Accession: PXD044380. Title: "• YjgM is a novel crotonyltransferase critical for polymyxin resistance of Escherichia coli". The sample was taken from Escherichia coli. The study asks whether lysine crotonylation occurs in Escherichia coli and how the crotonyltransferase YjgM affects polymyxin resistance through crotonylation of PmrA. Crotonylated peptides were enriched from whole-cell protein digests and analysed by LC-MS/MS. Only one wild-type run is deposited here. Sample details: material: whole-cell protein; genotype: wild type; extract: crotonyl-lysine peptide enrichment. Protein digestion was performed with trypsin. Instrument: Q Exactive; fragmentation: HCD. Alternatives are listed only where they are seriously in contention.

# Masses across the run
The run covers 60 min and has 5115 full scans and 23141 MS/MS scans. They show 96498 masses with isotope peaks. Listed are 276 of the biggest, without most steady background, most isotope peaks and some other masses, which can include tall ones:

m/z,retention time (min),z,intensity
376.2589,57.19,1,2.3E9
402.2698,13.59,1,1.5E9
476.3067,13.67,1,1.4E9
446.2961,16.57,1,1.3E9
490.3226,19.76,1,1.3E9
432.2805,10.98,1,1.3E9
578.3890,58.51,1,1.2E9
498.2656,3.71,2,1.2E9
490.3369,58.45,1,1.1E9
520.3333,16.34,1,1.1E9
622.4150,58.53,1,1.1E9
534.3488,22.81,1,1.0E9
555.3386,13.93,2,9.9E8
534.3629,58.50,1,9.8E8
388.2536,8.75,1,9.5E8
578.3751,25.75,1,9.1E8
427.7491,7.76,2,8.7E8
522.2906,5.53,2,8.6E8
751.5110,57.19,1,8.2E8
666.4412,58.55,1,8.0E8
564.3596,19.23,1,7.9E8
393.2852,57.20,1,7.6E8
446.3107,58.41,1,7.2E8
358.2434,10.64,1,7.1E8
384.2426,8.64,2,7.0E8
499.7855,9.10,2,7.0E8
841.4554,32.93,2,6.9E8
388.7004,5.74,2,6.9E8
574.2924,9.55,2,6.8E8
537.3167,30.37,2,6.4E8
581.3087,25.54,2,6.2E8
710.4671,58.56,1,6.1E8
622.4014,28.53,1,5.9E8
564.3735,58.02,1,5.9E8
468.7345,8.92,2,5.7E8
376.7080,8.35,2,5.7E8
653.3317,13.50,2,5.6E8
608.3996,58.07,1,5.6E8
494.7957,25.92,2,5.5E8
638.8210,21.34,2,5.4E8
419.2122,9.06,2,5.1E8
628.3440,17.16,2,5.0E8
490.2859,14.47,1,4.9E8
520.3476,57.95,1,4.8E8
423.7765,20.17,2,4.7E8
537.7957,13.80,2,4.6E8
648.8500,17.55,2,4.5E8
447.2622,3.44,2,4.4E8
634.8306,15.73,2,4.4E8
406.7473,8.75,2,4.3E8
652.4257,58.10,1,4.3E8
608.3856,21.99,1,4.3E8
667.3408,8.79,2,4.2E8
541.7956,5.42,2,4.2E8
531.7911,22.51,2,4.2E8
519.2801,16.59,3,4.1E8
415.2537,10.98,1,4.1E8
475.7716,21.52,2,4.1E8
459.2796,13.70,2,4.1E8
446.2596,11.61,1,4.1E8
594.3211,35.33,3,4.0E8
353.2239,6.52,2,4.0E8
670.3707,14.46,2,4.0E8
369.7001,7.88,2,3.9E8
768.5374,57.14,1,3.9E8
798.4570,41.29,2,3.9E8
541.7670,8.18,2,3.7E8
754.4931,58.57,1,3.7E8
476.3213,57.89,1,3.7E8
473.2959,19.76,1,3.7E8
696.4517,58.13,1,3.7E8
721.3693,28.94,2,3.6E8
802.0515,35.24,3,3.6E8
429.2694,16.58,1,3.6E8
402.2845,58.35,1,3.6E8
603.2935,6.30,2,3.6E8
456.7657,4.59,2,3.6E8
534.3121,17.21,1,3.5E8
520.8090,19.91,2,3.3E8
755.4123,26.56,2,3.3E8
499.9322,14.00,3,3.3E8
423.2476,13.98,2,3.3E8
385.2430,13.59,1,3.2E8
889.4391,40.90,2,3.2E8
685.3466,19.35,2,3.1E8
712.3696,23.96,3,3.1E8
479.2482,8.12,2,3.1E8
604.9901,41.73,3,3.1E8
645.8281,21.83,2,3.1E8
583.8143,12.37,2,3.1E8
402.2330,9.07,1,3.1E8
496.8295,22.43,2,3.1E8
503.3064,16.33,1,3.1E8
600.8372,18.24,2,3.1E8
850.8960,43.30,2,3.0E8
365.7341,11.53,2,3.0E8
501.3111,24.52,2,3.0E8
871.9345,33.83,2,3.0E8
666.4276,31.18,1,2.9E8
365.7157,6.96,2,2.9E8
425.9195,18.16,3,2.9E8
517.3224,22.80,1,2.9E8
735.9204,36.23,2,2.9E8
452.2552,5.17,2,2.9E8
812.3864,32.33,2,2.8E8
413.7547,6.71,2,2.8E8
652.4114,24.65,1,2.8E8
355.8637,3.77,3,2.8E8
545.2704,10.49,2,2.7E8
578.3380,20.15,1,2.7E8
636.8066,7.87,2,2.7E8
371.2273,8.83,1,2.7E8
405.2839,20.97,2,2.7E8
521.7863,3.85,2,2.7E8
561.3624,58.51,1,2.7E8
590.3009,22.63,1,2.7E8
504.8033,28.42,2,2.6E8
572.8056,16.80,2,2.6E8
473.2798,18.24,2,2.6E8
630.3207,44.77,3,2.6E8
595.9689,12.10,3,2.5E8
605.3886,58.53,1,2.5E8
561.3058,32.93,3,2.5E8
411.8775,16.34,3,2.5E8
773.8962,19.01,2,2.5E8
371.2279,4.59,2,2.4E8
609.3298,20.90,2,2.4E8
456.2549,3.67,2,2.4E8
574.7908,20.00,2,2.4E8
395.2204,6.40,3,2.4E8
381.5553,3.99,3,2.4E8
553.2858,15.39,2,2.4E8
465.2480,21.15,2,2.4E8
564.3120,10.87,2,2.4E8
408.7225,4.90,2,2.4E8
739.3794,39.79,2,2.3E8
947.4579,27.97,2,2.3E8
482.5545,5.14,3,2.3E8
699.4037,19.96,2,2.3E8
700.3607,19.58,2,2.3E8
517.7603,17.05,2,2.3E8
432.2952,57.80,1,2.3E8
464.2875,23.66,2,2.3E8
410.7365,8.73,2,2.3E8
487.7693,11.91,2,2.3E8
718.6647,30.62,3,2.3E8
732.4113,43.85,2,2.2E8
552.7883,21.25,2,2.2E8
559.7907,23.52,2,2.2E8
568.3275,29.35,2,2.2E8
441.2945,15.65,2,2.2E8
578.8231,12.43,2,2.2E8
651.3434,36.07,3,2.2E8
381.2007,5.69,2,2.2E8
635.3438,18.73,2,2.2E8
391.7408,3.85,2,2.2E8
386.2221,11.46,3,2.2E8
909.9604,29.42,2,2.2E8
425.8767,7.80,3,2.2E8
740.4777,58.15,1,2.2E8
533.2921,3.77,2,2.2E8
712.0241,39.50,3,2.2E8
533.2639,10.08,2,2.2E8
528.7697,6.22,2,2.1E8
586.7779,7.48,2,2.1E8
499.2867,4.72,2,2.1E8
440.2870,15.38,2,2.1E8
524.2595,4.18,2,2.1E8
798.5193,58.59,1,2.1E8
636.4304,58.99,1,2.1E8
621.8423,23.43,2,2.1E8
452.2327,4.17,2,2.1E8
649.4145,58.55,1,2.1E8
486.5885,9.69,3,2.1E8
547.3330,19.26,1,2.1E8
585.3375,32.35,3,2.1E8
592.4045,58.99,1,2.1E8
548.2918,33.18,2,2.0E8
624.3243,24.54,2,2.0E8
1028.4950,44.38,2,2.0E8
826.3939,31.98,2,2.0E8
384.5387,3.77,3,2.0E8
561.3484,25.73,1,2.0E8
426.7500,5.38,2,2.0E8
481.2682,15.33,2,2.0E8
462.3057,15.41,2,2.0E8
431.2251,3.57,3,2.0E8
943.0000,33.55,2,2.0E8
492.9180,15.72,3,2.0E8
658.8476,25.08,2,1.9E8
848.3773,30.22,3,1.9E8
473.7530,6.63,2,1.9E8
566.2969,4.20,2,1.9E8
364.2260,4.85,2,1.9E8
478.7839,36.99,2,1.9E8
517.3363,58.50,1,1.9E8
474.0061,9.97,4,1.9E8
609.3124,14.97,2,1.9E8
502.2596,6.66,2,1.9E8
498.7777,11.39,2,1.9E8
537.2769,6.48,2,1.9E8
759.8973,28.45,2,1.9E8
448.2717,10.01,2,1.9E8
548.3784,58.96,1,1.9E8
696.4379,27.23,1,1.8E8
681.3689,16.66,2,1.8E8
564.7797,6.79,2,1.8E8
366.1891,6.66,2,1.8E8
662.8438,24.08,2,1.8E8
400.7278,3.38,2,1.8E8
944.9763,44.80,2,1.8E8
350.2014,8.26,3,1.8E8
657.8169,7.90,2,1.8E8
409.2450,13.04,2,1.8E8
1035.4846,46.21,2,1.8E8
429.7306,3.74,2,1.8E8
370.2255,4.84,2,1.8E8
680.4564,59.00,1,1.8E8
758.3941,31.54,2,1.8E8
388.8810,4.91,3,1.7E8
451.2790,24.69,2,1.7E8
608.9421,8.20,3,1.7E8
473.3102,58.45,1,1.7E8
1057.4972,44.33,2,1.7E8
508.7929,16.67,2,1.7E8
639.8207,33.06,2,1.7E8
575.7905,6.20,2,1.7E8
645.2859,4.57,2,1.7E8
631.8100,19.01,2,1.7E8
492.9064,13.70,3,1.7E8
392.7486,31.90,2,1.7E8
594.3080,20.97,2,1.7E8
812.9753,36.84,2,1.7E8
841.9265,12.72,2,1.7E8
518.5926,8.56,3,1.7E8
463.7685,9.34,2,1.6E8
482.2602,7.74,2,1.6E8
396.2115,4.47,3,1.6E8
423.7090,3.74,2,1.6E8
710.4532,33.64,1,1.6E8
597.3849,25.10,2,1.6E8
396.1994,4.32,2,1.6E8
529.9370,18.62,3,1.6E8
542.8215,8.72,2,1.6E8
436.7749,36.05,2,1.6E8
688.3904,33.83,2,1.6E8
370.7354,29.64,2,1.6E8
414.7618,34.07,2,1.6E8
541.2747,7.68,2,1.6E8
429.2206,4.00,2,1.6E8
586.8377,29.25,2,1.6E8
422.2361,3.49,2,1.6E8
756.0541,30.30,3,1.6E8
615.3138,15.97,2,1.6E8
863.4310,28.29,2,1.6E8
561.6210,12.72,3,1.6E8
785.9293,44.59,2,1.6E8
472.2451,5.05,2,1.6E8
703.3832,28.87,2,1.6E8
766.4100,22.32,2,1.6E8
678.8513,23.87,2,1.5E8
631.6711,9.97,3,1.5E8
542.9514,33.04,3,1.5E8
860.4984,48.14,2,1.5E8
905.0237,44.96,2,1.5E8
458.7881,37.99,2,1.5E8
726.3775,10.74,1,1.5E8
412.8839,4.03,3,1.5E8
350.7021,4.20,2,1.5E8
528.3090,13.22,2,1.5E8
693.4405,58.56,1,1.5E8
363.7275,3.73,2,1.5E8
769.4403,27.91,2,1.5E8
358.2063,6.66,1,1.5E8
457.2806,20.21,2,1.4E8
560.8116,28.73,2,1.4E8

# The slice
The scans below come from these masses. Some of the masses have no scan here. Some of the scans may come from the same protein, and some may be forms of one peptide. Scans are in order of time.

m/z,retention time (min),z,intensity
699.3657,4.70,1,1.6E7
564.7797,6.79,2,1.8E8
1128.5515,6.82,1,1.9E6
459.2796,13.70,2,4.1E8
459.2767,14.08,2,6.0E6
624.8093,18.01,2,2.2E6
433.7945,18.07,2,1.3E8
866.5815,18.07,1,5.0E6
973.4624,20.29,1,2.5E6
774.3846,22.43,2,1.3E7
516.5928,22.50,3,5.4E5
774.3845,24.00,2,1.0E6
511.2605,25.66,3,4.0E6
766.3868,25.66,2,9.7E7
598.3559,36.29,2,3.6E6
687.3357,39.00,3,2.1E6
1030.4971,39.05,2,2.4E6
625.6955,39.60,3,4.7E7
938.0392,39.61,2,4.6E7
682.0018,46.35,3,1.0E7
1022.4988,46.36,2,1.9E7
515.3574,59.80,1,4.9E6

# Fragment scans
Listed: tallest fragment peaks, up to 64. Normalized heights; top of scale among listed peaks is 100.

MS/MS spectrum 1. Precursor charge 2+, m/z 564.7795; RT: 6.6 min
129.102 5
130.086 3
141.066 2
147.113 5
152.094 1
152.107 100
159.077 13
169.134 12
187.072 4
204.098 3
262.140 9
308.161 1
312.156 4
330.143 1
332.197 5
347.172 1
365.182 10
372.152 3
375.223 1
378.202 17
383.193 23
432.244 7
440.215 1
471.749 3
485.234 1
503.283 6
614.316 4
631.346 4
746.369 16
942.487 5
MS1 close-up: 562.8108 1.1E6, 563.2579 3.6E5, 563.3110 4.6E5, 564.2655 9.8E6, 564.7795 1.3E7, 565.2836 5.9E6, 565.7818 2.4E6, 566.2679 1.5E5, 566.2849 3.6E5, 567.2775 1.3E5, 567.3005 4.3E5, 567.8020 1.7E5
Hits:
#1 DAK(+68.03)DQAGIDK (0.99)
Annotation: y1 147.113; y2 262.140; y3 375.223; y4 432.244; y5 503.283; y6 631.346; y7 746.369; y8 942.487; y8^2+ 471.749; b2 187.072; b3 383.193; y1-H2O 129.102; y1-NH3 130.086; y6-NH3 614.316; b3-H2O 365.182; a2 159.077; internal-K(+68.03)D 312.156; internal-DQAG 372.152; internal-K(+68.03)DQ 440.215

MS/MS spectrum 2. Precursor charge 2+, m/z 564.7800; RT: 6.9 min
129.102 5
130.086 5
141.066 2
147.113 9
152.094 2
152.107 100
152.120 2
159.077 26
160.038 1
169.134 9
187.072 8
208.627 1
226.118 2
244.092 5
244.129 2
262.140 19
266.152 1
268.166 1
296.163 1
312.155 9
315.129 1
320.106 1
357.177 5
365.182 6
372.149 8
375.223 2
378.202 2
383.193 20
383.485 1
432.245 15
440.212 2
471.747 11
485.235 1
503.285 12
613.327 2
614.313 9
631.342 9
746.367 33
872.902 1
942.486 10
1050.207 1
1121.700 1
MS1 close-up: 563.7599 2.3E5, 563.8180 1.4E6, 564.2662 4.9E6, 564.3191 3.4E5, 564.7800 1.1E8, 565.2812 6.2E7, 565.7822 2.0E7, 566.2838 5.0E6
Same precursor as scan 1 and at about the same time. The peaks in common include that scan's y2, y3, y4, y5, y6, y7, y8 and y8^2+.
Hits:
#1 DAK(+68.03)DQAGIDK (0.99)
Annotation: y1 147.113; y2 262.140; y3 375.223; y4 432.245; y5 503.285; y6 631.342; y7 746.367; y8 942.486; y8^2+ 471.747; b2 187.072; b3 383.193; y1-H2O 129.102; y1-NH3 130.086; y2-H2O 244.129; y6-H2O 613.327; y6-NH3 614.313; b3-H2O 365.182; a2 159.077; internal-DQ 244.092; internal-AK(+68.03) 268.166; internal-K(+68.03)D 312.155; internal-DQA 315.129; internal-AGID 357.177; internal-DQAG 372.149; internal-K(+68.03)DQ 440.212

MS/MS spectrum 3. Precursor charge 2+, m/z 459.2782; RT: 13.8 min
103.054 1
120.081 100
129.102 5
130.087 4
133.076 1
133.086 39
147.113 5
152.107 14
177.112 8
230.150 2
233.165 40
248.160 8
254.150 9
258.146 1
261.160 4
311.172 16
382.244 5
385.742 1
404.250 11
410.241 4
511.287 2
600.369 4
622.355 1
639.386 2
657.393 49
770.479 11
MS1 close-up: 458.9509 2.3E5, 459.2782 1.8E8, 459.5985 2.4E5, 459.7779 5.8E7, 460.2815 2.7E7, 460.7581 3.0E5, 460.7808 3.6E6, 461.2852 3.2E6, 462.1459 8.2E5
Hits:
#1 FLGK(+68.03)GVTK (0.99)
Annotation: y1 147.113; y2 248.160; y4 404.250; y5 600.369; y6 657.393; y7 770.479; y7^2+ 385.742; b2 261.160; y1-H2O 129.102; y1-NH3 130.087; y2-H2O 230.150; y6-H2O 639.386; a2 233.165; internal-GK(+68.03) 254.150; internal-GVT 258.146; internal-GK(+68.03)G 311.172; internal-GK(+68.03)GV 410.241; imm. F 120.081

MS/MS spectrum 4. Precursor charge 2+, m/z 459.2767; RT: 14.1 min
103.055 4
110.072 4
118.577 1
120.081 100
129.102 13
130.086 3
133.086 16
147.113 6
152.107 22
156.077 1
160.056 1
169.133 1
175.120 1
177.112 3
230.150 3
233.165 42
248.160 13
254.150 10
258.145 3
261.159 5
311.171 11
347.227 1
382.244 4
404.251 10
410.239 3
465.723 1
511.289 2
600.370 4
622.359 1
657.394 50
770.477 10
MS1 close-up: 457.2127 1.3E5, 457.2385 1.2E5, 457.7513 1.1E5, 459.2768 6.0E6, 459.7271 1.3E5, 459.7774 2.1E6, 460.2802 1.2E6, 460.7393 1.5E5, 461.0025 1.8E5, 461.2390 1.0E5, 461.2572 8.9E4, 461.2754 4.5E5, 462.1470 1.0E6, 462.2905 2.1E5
The same precursor as scan 3 and at about the same time. Shared peaks include that scan's b2, y1, y2, y4, y5, y6 and y7.
Hits:
#1 FLGK(+68.03)GVTK (0.99)
Annotation: y1 147.113; y2 248.160; y3 347.227; y4 404.251; y5 600.370; y6 657.394; y7 770.477; b2 261.159; y1-H2O 129.102; y1-NH3 130.086; y2-H2O 230.150; a2 233.165; internal-GK(+68.03) 254.150; internal-GVT 258.145; internal-GK(+68.03)G 311.171; internal-GK(+68.03)GV 410.239; imm. F 120.081

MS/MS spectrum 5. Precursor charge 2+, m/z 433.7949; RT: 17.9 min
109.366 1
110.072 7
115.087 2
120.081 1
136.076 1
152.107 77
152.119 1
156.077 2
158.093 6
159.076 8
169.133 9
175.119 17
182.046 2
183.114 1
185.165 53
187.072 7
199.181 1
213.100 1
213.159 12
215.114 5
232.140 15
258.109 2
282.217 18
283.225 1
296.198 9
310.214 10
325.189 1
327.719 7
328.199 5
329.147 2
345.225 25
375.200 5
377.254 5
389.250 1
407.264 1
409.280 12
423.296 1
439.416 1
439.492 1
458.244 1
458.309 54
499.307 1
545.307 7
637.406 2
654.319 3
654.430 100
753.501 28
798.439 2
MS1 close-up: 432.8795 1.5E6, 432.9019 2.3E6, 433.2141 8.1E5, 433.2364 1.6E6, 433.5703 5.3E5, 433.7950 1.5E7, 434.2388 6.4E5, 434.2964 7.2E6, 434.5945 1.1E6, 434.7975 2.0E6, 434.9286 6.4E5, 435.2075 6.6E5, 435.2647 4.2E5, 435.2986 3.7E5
Hits:
#1 IVK(+68.03)IIGR (0.99)
Annotation: y1 175.119; y2 232.140; y3 345.225; y4 458.309; y5 654.430; y5^2+ 327.719; y6 753.501; y6^2+ 377.254; b2 213.159; b3 409.280; y1-NH3 158.093; y2-NH3 215.114; y3-NH3 328.199; y5-NH3 637.406; a2 185.165; internal-K(+68.03)I-CO 282.217; internal-VK(+68.03) 296.198; internal-K(+68.03)I 310.214; internal-K(+68.03)II 423.296

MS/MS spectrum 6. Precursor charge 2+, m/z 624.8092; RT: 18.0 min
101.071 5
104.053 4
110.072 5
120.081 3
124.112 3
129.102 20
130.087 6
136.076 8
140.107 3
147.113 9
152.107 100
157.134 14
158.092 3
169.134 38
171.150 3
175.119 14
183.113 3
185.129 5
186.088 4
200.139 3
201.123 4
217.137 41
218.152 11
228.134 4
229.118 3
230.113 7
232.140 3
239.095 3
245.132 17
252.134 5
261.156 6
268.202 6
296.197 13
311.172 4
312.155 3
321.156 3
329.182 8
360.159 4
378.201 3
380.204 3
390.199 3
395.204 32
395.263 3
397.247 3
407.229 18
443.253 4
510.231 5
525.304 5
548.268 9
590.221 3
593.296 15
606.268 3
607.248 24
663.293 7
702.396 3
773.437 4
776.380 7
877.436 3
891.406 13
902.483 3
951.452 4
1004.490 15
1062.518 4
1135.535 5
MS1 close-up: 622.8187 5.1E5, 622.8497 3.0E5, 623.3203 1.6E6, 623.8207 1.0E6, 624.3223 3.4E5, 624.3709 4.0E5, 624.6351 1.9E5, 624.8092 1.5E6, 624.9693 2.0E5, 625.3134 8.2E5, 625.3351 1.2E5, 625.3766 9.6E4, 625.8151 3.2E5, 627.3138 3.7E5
Hits:
#1 IMIDLDGTENK (0.99)
Annotation: y1 147.113; y2 261.156; y3 390.199; y5 548.268; y6 663.293; y7 776.380; y8 891.406; y9 1004.490; y10 1135.535; b2 245.132; y1-H2O 129.102; y1-NH3 130.087; a2 217.137; internal-MID 360.159; imm. M 104.053

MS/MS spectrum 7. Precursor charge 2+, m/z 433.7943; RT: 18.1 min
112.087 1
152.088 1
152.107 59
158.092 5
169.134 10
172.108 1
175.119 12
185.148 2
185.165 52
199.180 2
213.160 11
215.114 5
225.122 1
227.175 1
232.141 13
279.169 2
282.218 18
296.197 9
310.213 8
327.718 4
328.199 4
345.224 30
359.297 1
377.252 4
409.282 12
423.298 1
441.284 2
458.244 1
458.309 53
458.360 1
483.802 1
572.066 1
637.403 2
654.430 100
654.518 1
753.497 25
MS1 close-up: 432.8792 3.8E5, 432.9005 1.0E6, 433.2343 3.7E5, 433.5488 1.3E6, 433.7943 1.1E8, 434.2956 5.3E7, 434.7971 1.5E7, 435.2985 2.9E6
The same precursor as scan 5 and at about the same time. Recurring here: that scan's y1, y2, y3, y4, y5, y5^2+, y6 and y6^2+.
Hits:
#1 IVK(+68.03)IIGR (0.99)
Annotation: y1 175.119; y2 232.141; y3 345.224; y4 458.309; y5 654.430; y5^2+ 327.718; y6 753.497; y6^2+ 377.252; b2 213.160; b3 409.282; y1-NH3 158.092; y2-NH3 215.114; y3-NH3 328.199; y4-NH3 441.284; y5-NH3 637.403; a2 185.165; internal-II-CO 199.180; internal-II 227.175; internal-K(+68.03)I-CO 282.218; internal-VK(+68.03) 296.197; internal-K(+68.03)I 310.213; internal-K(+68.03)II 423.298; imm. R-NH3 112.087

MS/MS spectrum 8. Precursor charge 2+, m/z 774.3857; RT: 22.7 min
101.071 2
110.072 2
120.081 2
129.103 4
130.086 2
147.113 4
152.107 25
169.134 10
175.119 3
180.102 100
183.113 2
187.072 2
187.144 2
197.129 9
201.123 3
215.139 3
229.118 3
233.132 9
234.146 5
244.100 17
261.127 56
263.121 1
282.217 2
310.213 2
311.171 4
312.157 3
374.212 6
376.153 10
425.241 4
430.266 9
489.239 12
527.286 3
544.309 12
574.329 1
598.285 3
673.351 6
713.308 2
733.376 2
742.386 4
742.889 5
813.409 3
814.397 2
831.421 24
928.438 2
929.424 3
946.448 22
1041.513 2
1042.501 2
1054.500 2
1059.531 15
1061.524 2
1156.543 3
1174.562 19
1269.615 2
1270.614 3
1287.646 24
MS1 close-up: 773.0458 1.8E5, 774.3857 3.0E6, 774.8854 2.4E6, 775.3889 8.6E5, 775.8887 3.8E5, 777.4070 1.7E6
Hits:
#1 IM(+15.99)IDLDGTENK(+68.03)SK (0.99)
Annotation: y1 147.113; y2 234.146; y3 430.266; y4 544.309; y5 673.351; y7 831.421; y8 946.448; y9 1059.531; y10 1174.562; y11 1287.646; b2 261.127; b3 374.212; b4 489.239; y1-H2O 129.103; y1-NH3 130.086; y4-NH3 527.286; y7-H2O 813.409; y7-NH3 814.397; y8-H2O 928.438; y8-NH3 929.424; y9-H2O 1041.513; y9-NH3 1042.501; y10-H2O 1156.543; y11-NH3 1270.614; b2-CH4SO 197.129; b3-CH4SO 310.213; b4-CH4SO 425.241; b10-CH4SO 1054.500; a2 233.132; precursor-CH4SO^2+ 742.386; internal-ID-CO 201.123; internal-ID 229.118; internal-NK(+68.03) 311.171; internal-M(+15.99)ID 376.153; precursor-CH4SO^2+ isotope 742.889

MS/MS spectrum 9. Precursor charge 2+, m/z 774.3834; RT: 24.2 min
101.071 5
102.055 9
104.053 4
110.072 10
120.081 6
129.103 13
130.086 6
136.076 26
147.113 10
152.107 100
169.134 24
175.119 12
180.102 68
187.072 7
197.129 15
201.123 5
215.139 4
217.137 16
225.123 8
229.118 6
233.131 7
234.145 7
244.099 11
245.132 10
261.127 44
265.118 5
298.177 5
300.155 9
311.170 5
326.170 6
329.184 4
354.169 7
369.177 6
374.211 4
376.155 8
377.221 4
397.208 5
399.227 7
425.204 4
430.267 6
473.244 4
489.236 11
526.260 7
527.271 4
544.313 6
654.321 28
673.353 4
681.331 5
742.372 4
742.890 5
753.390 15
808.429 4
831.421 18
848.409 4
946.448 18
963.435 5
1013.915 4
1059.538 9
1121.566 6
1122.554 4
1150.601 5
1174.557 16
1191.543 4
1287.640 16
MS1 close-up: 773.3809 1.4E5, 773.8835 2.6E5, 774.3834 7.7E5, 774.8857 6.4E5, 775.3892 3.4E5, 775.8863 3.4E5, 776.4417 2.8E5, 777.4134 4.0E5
Same precursor as scan 8. Recurring here: that scan's y3, y4, y5, y7, y8, y9, y10 and y11.
Hits:
#1 IM(+15.99)IDLDGTENK(+68.03)SK (0.99)
Annotation: y1 147.113; y2 234.145; y3 430.267; y4 544.313; y5 673.353; y7 831.421; y8 946.448; y9 1059.538; y10 1174.557; y11 1287.640; b2 261.127; b3 374.211; b4 489.236; y1-H2O 129.103; y1-NH3 130.086; b2-CH4SO 197.129; a2 233.131; internal-M(+15.99)ID 376.155; imm. E 102.055; imm. M 104.053

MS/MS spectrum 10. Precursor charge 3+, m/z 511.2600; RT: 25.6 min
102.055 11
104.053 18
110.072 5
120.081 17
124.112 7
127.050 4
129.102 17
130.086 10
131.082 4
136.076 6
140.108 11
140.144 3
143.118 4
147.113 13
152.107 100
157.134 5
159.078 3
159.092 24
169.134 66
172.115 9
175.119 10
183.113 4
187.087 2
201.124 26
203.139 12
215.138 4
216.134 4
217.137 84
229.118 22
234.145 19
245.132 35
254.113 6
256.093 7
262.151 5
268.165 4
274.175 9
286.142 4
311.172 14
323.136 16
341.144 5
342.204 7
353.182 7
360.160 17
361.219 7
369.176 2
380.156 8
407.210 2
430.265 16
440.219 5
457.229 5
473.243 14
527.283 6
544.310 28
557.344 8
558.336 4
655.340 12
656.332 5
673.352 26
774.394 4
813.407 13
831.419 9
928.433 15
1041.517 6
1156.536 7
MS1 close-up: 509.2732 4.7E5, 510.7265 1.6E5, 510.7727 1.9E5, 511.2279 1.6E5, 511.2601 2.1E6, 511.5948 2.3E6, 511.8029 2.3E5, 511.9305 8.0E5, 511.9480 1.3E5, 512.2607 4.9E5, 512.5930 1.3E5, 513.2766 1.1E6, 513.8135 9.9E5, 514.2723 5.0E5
Against scan 9, this peptide measures about 15.99 Da lighter. Shared peaks include that scan's y1, y2, y3, y4, y5 and y7. Moved by the same mass: that scan's b2 to 245.132, b4 to 473.243.
Hits:
#1 IMIDLDGTENK(+68.03)SK (0.99)
Annotation: y1 147.113; y2 234.145; y3 430.265; y4 544.310; y5 673.352; y6 774.394; y7 831.419; b2 245.132; b4 473.243; y1-H2O 129.102; y1-NH3 130.086; y2-H2O 216.134; y4-NH3 527.283; y5-H2O 655.340; y7-H2O 813.407; y7-H2O^2+ 407.210; y8-H2O 928.433; y9-H2O 1041.517; a2 217.137; internal-ID-CO 201.124; internal-ID 229.118; internal-LDG 286.142; internal-NK(+68.03) 311.172; internal-IDL 342.204; internal-MID 360.160; internal-IDLD 457.229; imm. E 102.055; imm. M 104.053

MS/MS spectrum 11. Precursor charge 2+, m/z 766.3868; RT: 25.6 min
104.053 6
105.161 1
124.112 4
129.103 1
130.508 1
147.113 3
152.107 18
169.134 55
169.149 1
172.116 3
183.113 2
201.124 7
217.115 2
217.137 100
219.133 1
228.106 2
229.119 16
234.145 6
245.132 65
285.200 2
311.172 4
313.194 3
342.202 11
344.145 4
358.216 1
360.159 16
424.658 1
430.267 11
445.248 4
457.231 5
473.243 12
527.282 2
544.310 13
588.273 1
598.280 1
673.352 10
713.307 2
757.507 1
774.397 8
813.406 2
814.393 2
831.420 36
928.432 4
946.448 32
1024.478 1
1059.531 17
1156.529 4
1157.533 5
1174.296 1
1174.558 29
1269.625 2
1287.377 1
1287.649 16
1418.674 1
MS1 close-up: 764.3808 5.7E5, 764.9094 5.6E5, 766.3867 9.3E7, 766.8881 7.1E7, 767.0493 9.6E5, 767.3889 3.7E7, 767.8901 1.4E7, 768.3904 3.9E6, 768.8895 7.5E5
Same neutral mass as scan 10, in a different charge state and at about the same time. The peaks in common include scan 10's b4, y1, y2, y3, y4, y5, y6 and y7.
Hits:
#1 IMIDLDGTENK(+68.03)SK (0.99)
Annotation: y1 147.113; y2 234.145; y3 430.267; y4 544.310; y5 673.352; y6 774.397; y7 831.420; y8 946.448; y9 1059.531; y10 1174.558; y11 1287.649; y12 1418.674; b2 245.132; b3 358.216; b4 473.243; y1-H2O 129.103; y2-NH3 217.115; y4-NH3 527.282; y7-H2O 813.406; y7-NH3 814.393; y8-H2O 928.432; y10-NH3 1157.533; y11-H2O 1269.625; a2 217.137; a4 445.248; internal-ID-CO 201.124; internal-ID 229.119; internal-NK(+68.03) 311.172; internal-IDL 342.202; internal-DLD 344.145; internal-MID 360.159; internal-IDLD 457.231; imm. M 104.053

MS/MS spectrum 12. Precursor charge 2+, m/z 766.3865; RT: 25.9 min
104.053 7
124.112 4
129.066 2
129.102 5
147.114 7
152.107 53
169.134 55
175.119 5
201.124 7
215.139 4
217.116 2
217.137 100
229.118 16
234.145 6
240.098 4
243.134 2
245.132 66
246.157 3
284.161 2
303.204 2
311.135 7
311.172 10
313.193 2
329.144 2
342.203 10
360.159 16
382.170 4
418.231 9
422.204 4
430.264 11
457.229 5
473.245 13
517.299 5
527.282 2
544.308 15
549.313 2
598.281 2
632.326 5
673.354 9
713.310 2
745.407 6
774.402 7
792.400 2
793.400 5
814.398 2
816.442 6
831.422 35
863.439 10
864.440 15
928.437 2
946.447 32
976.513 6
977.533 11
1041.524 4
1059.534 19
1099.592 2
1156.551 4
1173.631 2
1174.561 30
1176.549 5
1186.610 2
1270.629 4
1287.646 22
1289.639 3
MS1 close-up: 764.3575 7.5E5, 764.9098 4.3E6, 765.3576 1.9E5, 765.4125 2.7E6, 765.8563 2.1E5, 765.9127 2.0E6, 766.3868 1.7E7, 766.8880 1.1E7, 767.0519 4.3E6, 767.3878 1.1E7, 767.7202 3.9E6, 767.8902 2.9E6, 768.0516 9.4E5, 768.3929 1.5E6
The same neutral mass as scan 10, in a different charge state and at about the same time. Shared peaks include scan 10's b4, y1, y2, y3, y4, y5, y6 and y7.
Hits:
#1 IMIDLDGTENK(+68.03)SK (0.99)
Annotation: y1 147.114; y2 234.145; y3 430.264; y4 544.308; y5 673.354; y6 774.402; y7 831.422; y8 946.447; y9 1059.534; y10 1174.561; y11 1287.646; b2 245.132; b4 473.245; y1-H2O 129.102; y2-NH3 217.116; y4-NH3 527.282; y7-NH3 814.398; y8-H2O 928.437; y9-H2O 1041.524; y10-H2O 1156.551; y11-NH3 1270.629; a2 217.137; internal-ID-CO 201.124; internal-ID 229.118; internal-K(+68.03)S 284.161; internal-NK(+68.03) 311.172; internal-IDL 342.203; internal-MID 360.159; internal-IDLD 457.229; imm. M 104.053

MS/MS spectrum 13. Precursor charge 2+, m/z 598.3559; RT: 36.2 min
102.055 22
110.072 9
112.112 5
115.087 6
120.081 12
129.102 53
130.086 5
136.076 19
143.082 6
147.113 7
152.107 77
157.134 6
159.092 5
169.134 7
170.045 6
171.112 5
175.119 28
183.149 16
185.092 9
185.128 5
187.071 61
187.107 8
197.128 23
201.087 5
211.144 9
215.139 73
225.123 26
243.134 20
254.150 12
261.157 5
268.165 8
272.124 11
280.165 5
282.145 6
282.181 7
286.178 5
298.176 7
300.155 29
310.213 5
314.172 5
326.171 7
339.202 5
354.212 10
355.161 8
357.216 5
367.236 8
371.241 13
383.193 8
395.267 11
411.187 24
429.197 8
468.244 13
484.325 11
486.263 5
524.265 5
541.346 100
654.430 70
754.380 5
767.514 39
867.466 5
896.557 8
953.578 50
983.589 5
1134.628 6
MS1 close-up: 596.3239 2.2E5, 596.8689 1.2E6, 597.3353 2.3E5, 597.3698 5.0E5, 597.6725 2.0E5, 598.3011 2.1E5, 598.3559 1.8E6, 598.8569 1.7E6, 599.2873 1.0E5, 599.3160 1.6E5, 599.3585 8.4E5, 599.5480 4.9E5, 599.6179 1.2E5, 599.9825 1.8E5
Hits:
#1 ELGELLGIK(+68.03)R (0.99)
Annotation: y1 175.119; y2 371.241; y3 484.325; y4 541.346; y5 654.430; y6 767.514; y7 896.557; y8 953.578; b2 243.134; b3 300.155; b4 429.197; y2-NH3 354.212; b2-H2O 225.123; b3-H2O 282.145; b4-H2O 411.187; a1 102.055; a2 215.139; internal-LG 171.112; internal-GE 187.071; internal-IK(+68.03) 310.213; internal-GIK(+68.03) 367.236

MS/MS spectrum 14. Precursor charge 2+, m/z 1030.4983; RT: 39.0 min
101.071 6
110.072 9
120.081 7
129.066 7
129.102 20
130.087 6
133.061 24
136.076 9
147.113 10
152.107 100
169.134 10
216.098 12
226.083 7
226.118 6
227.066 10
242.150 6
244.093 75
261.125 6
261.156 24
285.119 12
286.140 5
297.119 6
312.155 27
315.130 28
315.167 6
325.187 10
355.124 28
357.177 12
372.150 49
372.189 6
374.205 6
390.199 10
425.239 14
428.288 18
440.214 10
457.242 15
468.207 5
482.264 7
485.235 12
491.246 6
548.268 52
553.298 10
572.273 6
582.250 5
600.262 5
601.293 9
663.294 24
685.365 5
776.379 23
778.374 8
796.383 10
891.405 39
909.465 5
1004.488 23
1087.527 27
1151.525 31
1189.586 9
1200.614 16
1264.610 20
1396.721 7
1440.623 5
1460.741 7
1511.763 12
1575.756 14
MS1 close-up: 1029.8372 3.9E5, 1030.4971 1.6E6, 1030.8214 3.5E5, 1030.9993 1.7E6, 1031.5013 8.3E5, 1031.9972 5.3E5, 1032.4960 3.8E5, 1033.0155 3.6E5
Against scan 6, the neutral mass is about 811.38 Da heavier. The peaks in common include scan 6's y1, y2, y3, y5, y6, y7, y8 and y9.
Hits:
#1 DQAGIDK(+68.03)IM(+15.99)IDLDGTENK (0.99)
Annotation: y1 147.113; y2 261.156; y3 390.199; y4 491.246; y5 548.268; y6 663.294; y7 776.379; y8 891.405; y9 1004.488; y10 1151.525; y11 1264.610; y12 1460.741; y13 1575.756; b2 244.093; b3 315.130; b4 372.150; b5 485.235; b6 600.262; b7 796.383; b8 909.465; y1-H2O 129.102; y1-NH3 130.087; y3-H2O 372.189; y10-CH4SO 1087.527; y11-CH4SO 1200.614; y13-CH4SO 1511.763; b2-H2O 226.083; b2-NH3 227.066; b3-H2O 297.119; b4-NH3 355.124; b5-NH3 468.207; b6-H2O 582.250; b7-H2O 778.374; a2 216.098; a5 457.242; internal-AG 129.066; internal-AGI 242.150; internal-IM(+15.99) 261.125; internal-GID 286.140; internal-DK(+68.03) 312.155; internal-AGID 357.177; internal-IDK(+68.03) 425.239; internal-GIDK(+68.03) 482.264; internal-DK(+68.03)IM(+15.99) 572.273; imm. Q 101.071

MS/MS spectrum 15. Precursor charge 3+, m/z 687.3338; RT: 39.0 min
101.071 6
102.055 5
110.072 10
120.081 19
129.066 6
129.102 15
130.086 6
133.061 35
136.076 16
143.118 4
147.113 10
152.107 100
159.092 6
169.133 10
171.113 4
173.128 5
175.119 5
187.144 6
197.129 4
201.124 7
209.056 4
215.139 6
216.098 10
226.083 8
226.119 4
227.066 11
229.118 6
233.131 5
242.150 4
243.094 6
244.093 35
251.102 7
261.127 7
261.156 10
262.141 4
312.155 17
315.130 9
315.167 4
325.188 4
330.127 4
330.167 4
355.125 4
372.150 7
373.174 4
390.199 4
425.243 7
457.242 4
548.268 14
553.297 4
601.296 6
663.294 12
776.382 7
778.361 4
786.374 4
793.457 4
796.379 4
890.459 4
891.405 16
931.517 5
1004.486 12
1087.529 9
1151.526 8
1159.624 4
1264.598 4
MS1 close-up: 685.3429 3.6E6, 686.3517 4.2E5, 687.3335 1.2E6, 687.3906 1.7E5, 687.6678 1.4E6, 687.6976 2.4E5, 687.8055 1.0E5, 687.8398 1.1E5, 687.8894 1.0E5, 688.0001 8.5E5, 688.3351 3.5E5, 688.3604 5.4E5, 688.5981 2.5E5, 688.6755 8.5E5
The same neutral mass as scan 14, at another charge and at about the same time. Shared peaks include that scan's y3, y5, y6, y7, y8, y9, y10 and y11.
Hits:
#1 DQAGIDK(+68.03)IM(+15.99)IDLDGTENK (0.99)
Annotation: y1 147.113; y2 261.156; y3 390.199; y5 548.268; y6 663.294; y7 776.382; y8 891.405; y9 1004.486; y10 1151.526; y11 1264.598; b2 244.093; b3 315.130; b4 372.150; b7 796.379; y1-H2O 129.102; y1-NH3 130.086; y3-NH3 373.174; y10-CH4SO 1087.529; b2-H2O 226.083; b2-NH3 227.066; b4-NH3 355.125; a2 216.098; internal-AGI 242.150; internal-IDK(+68.03) 425.243; imm. Q 101.071; imm. E 102.055

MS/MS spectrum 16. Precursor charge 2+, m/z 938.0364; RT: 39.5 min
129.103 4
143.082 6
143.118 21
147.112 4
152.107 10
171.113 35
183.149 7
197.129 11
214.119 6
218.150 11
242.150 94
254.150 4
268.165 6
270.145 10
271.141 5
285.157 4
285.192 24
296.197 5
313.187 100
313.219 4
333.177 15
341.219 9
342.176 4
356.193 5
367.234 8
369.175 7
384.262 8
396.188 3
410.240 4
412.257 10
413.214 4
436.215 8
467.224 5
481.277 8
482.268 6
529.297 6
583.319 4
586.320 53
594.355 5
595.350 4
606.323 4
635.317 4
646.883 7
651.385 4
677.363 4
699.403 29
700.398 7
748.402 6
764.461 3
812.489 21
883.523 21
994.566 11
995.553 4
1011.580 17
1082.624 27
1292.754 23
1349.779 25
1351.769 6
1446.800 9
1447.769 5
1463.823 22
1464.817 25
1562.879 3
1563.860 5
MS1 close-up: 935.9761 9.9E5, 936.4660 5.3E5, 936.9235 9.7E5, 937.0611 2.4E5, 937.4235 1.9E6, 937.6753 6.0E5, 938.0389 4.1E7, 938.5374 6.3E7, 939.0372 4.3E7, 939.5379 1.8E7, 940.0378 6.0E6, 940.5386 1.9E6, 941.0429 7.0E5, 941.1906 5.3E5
Hits:
#1 AVAAVNGPIAQALIGK(+68.03)DAK (0.99)
Annotation: y1 147.112; y2 218.150; y3 333.177; y4 529.297; y5 586.320; y6 699.403; y7 812.489; y8 883.523; y9 1011.580; y10 1082.624; y12 1292.754; y12^2+ 646.883; y13 1349.779; y14 1463.823; y15 1562.879; b2 171.113; b3 242.150; b4 313.187; b5 412.257; b7 583.319; y1-H2O 129.103; y14-NH3 1446.800; a2 143.118; a4 285.192; a5 384.262; internal-AA 143.082; internal-VN 214.119; internal-GK(+68.03) 254.150; internal-GPI 268.165; internal-VNG 271.141; internal-AVN 285.157; internal-VAAV 341.219; internal-AVNG 342.176; internal-AAVN 356.193; internal-IGK(+68.03) 367.234; internal-GK(+68.03)D 369.175; internal-PIAQ 410.240; internal-PIAQA 481.277; y14 isotope 1464.817

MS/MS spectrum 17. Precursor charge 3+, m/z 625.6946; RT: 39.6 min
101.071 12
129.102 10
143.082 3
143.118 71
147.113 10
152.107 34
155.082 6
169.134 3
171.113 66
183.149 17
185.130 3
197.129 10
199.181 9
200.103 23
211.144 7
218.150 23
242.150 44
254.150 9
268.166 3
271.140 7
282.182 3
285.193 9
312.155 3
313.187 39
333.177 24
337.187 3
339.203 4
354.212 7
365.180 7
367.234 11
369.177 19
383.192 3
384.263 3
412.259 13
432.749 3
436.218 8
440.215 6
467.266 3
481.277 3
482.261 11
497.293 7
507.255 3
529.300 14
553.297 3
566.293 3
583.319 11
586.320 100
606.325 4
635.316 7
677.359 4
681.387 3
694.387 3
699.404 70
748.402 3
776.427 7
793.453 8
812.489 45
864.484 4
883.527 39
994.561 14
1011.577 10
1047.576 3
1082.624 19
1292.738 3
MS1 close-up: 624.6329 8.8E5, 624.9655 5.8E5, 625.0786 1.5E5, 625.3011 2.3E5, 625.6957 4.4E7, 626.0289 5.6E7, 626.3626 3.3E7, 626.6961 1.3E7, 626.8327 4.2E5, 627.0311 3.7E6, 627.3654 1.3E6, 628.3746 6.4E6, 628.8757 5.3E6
Same neutral mass as scan 16, at another charge and at about the same time. The peaks in common include scan 16's y3, y4, y5, y6, y7, y8, y9 and y10.
Hits:
#1 AVAAVNGPIAQALIGK(+68.03)DAK (0.99)
Annotation: y1 147.113; y2 218.150; y3 333.177; y4 529.300; y5 586.320; y6 699.404; y7 812.489; y8 883.527; y9 1011.577; y10 1082.624; b2 171.113; b3 242.150; b4 313.187; b5 412.259; b7 583.319; b9 793.453; y1-H2O 129.102; y6-H2O 681.387; y9-NH3 994.561; y9-H2O^2+ 497.293; b7-NH3 566.293; b9-NH3 776.427; a2 143.118; a4 285.193; a5 384.263; internal-AA 143.082; internal-GP 155.082; internal-PI-CO 183.149; internal-IA 185.130; internal-AQ 200.103; internal-PI 211.144; internal-GK(+68.03) 254.150; internal-GPI 268.166; internal-VNG 271.140; internal-PIA 282.182; internal-K(+68.03)D 312.155; internal-GPIA 339.203; internal-IGK(+68.03) 367.234; internal-GK(+68.03)D 369.177; internal-K(+68.03)DA 383.192; internal-GK(+68.03)DA 440.215; internal-PIAQA 481.277; internal-IGK(+68.03)D 482.261; imm. Q 101.071

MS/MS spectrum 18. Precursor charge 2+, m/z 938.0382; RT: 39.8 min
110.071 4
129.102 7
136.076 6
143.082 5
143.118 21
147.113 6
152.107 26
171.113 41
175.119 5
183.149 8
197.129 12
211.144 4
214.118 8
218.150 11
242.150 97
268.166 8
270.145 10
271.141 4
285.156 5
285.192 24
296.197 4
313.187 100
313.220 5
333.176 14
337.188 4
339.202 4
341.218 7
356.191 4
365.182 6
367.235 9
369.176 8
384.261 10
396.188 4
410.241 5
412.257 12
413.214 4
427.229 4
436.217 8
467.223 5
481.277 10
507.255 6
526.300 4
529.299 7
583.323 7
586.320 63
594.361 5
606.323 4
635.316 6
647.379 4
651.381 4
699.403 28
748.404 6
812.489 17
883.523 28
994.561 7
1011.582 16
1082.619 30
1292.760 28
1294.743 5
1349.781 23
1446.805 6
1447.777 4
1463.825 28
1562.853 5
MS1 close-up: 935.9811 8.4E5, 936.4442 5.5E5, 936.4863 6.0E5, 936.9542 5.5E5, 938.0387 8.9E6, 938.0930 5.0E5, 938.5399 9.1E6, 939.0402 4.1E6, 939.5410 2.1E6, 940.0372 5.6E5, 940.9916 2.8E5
Same neutral mass as scan 17, in a different charge state and at about the same time. Shared peaks include that scan's y3, y4, y5, y6, y7, y8, y9 and y10.
Hits:
#1 AVAAVNGPIAQALIGK(+68.03)DAK (0.99)
Annotation: y1 147.113; y2 218.150; y3 333.176; y4 529.299; y5 586.320; y6 699.403; y7 812.489; y8 883.523; y9 1011.582; y10 1082.619; y12 1292.760; y13 1349.781; y14 1463.825; b2 171.113; b3 242.150; b4 313.187; b5 412.257; b6 526.300; b7 583.323; y1-H2O 129.102; y9-NH3 994.561; y14-NH3 1446.805; a2 143.118; a4 285.192; a5 384.261; internal-AA 143.082; internal-PI-CO 183.149; internal-PI 211.144; internal-VN 214.118; internal-GPI 268.166; internal-VNG 271.141; internal-AVN 285.156; internal-GPIA 339.202; internal-VAAV 341.218; internal-AAVN 356.191; internal-IGK(+68.03) 367.235; internal-GK(+68.03)D 369.176; internal-PIAQ 410.241; internal-PIAQA 481.277; internal-PIAQAL 594.361

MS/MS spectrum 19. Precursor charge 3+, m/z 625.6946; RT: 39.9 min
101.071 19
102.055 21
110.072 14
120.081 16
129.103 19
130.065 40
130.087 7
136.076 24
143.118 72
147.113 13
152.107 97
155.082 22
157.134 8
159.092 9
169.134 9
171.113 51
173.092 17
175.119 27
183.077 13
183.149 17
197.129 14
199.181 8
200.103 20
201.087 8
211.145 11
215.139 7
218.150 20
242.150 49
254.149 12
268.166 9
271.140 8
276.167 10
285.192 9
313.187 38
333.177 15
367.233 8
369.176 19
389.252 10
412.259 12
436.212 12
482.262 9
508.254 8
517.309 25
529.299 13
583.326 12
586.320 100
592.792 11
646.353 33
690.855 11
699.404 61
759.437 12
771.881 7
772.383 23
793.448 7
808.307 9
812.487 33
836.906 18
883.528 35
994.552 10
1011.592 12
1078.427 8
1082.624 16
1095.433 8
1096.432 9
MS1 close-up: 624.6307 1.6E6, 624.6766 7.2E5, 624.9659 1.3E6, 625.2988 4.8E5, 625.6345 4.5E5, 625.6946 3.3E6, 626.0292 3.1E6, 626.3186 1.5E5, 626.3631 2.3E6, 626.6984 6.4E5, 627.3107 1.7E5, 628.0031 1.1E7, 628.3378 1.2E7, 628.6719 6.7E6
Same precursor as scan 17 and at about the same time. Recurring here: that scan's y3, y4, y5, y6, y7, y8, y9 and y10.
Hits:
#1 AVAAVNGPIAQALIGK(+68.03)DAK (0.99)
Annotation: y1 147.113; y2 218.150; y3 333.177; y4 529.299; y5 586.320; y6 699.404; y7 812.487; y8 883.528; y9 1011.592; y10 1082.624; b2 171.113; b3 242.150; b4 313.187; b5 412.259; b7 583.326; b9 793.448; y1-H2O 129.103; y1-NH3 130.087; y9-NH3 994.552; a2 143.118; a4 285.192; internal-GP 155.082; internal-PI-CO 183.149; internal-AQ 200.103; internal-PI 211.145; internal-GK(+68.03) 254.149; internal-GPI 268.166; internal-VNG 271.140; internal-IGK(+68.03) 367.233; internal-GK(+68.03)D 369.176; internal-IGK(+68.03)D 482.262; imm. Q 101.071

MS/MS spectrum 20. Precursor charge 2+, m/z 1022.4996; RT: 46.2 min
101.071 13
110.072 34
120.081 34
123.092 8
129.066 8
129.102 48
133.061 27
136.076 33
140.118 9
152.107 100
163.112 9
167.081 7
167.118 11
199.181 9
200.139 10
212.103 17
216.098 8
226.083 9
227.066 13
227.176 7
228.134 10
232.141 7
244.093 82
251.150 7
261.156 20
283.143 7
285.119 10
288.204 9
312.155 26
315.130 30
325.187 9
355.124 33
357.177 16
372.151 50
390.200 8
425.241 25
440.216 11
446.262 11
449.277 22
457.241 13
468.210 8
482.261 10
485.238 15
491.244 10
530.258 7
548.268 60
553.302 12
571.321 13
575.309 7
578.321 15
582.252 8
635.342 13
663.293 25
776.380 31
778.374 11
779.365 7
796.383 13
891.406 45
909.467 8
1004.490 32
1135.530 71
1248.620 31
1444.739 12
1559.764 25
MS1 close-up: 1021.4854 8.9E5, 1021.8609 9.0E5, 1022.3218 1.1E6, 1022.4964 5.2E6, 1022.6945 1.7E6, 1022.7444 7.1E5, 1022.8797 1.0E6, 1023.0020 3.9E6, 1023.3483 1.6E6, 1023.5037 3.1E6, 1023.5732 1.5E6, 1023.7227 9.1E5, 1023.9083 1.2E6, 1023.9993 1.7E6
Against scan 15, the neutral mass is about 15.99 Da lighter. Shared peaks include that scan's b7, y2, y3, y5, y6, y7, y8 and y9. Shifted by that mass: that scan's y10 to 1135.530, y11 to 1248.620.
Hits:
#1 DQAGIDK(+68.03)IMIDLDGTENK (0.99)
Annotation: y2 261.156; y3 390.200; y4 491.244; y5 548.268; y6 663.293; y7 776.380; y8 891.406; y9 1004.490; y10 1135.530; y11 1248.620; y12 1444.739; y13 1559.764; b2 244.093; b3 315.130; b4 372.151; b5 485.238; b7 796.383; b8 909.467; y1-H2O 129.102; y5-H2O 530.258; b2-H2O 226.083; b2-NH3 227.066; b4-NH3 355.124; b5-NH3 468.210; b6-H2O 582.252; b7-H2O 778.374; a2 216.098; a5 457.241; internal-AG 129.066; internal-DK(+68.03) 312.155; internal-AGID 357.177; internal-IDK(+68.03) 425.241; internal-GIDK(+68.03) 482.261; imm. Q 101.071

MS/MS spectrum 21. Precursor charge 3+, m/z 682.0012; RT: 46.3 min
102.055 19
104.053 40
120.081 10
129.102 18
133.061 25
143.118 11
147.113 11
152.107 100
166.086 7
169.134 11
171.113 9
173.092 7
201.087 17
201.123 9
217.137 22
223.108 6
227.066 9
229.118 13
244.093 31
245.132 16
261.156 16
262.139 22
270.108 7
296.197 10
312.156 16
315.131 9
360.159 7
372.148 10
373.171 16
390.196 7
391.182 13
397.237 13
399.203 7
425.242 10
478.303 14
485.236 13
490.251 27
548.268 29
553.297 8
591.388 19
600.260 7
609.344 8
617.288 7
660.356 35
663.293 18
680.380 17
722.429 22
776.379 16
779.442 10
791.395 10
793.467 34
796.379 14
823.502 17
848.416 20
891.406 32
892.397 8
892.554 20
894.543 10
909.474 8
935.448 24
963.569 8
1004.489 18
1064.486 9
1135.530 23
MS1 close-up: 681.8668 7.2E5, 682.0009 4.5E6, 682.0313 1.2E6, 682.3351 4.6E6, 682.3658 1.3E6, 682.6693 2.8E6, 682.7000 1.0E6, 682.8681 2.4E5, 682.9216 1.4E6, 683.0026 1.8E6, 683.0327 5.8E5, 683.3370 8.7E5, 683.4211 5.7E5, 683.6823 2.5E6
Same neutral mass as scan 20, in a different charge state and at about the same time. Recurring here: that scan's y2, y3, y5, y6, y7, y8, y9 and y10.
Hits:
#1 DQAGIDK(+68.03)IMIDLDGTENK (0.99)
Annotation: y1 147.113; y2 261.156; y3 390.196; y5 548.268; y6 663.293; y7 776.379; y8 891.406; y9 1004.489; y10 1135.530; b2 244.093; b3 315.131; b4 372.148; b5 485.236; b6 600.260; b7 796.379; b8 909.474; y1-H2O 129.102; y3-NH3 373.171; b2-NH3 227.066; internal-MID 360.159; internal-IDK(+68.03) 425.242; imm. E 102.055; imm. M 104.053

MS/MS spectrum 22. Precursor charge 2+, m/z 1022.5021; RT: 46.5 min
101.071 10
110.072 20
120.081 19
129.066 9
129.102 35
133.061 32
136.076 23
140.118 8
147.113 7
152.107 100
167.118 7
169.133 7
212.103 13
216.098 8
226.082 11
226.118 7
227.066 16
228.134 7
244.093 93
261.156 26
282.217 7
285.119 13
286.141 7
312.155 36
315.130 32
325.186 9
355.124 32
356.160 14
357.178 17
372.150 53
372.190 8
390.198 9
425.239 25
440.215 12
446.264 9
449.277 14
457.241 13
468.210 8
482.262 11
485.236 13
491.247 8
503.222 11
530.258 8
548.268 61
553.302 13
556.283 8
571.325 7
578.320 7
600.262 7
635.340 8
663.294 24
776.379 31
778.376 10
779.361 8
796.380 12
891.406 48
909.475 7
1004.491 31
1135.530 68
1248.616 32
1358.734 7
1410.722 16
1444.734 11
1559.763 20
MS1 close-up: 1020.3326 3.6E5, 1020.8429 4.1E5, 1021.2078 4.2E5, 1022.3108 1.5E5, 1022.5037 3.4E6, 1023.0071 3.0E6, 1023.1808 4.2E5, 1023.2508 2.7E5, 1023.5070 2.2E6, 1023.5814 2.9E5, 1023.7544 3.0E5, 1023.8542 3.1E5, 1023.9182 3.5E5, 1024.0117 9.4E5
The same precursor as scan 20 and at about the same time. Shared peaks include that scan's y6, y7, y8, y9, y10, y11, y12 and y13.
Hits:
#1 DQAGIDK(+68.03)IMIDLDGTENK (0.99)
Annotation: y1 147.113; y2 261.156; y3 390.198; y4 491.247; y5 548.268; y6 663.294; y7 776.379; y8 891.406; y9 1004.491; y10 1135.530; y11 1248.616; y12 1444.734; y13 1559.763; b2 244.093; b3 315.130; b4 372.150; b5 485.236; b6 600.262; b7 796.380; b8 909.475; y1-H2O 129.102; y3-H2O 372.190; y5-H2O 530.258; b2-H2O 226.082; b2-NH3 227.066; b4-NH3 355.124; b5-NH3 468.210; b7-H2O 778.376; b7-NH3 779.361; a2 216.098; a5 457.241; internal-AG 129.066; internal-GID 286.141; internal-DK(+68.03) 312.155; internal-AGID 357.178; internal-IDK(+68.03) 425.239; internal-GIDK(+68.03) 482.262; internal-DK(+68.03)IM 556.283; imm. Q 101.071

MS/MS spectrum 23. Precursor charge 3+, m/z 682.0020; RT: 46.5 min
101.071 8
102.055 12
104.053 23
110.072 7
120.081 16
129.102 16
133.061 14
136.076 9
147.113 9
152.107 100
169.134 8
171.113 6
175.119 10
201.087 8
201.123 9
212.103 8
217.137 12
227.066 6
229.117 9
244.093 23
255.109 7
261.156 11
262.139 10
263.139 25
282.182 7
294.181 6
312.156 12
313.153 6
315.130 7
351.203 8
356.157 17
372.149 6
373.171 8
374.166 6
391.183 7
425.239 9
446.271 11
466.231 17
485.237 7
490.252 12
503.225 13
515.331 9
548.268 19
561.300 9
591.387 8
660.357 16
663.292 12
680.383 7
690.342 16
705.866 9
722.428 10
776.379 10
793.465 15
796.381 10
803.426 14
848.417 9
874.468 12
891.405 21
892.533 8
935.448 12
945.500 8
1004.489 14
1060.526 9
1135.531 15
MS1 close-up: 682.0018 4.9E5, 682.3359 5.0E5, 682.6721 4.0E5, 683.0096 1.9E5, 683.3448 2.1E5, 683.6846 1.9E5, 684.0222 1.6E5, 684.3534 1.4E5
Same neutral mass as scan 20, at another charge and at about the same time. Shared peaks include that scan's b7, y2, y5, y6, y7, y8, y9 and y10.
Hits:
#1 DQAGIDK(+68.03)IMIDLDGTENK (0.99)
Annotation: y1 147.113; y2 261.156; y5 548.268; y6 663.292; y7 776.379; y8 891.405; y9 1004.489; y10 1135.531; b2 244.093; b3 315.130; b4 372.149; b5 485.237; b7 796.381; y1-H2O 129.102; y3-NH3 373.171; b2-NH3 227.066; internal-IDK(+68.03) 425.239; imm. Q 101.071; imm. E 102.055; imm. M 104.053

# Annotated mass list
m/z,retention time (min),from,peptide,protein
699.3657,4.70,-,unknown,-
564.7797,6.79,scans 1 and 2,DAK(+68.03)DQAGIDK,eno
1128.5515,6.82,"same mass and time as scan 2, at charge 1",DAK(+68.03)DQAGIDK,eno
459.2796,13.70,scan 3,FLGK(+68.03)GVTK,eno
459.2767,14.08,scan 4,FLGK(+68.03)GVTK,eno
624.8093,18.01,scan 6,IMIDLDGTENK,eno
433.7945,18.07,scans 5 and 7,IVK(+68.03)IIGR,eno
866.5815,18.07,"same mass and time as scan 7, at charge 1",IVK(+68.03)IIGR,eno
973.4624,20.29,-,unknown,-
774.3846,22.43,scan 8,IM(+15.99)IDLDGTENK(+68.03)SK,eno
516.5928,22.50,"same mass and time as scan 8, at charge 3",IM(+15.99)IDLDGTENK(+68.03)SK,eno
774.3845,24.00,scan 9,IM(+15.99)IDLDGTENK(+68.03)SK,eno
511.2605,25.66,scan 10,IMIDLDGTENK(+68.03)SK,eno
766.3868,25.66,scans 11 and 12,IMIDLDGTENK(+68.03)SK,eno
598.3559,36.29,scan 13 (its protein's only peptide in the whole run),ELGELLGIK(+68.03)R,yihL (rests on one peptide)
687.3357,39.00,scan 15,DQAGIDK(+68.03)IM(+15.99)IDLDGTENK,eno
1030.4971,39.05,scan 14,DQAGIDK(+68.03)IM(+15.99)IDLDGTENK,eno
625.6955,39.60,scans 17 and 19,AVAAVNGPIAQALIGK(+68.03)DAK,eno
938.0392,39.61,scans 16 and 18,AVAAVNGPIAQALIGK(+68.03)DAK,eno
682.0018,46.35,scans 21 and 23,DQAGIDK(+68.03)IMIDLDGTENK,eno
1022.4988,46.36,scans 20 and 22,DQAGIDK(+68.03)IMIDLDGTENK,eno
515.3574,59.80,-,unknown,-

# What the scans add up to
- Scans 1, 2, 3, 4, 5, 6, 7, 8, 9, 10, 11, 12, 14, 15, 16, 17, 18, 19, 20, 21, 22 and 23: 7 peptides of Enolase (eno, P0A6Q1). These scans cover residues 4-10 and 59-105 of its 432 residues.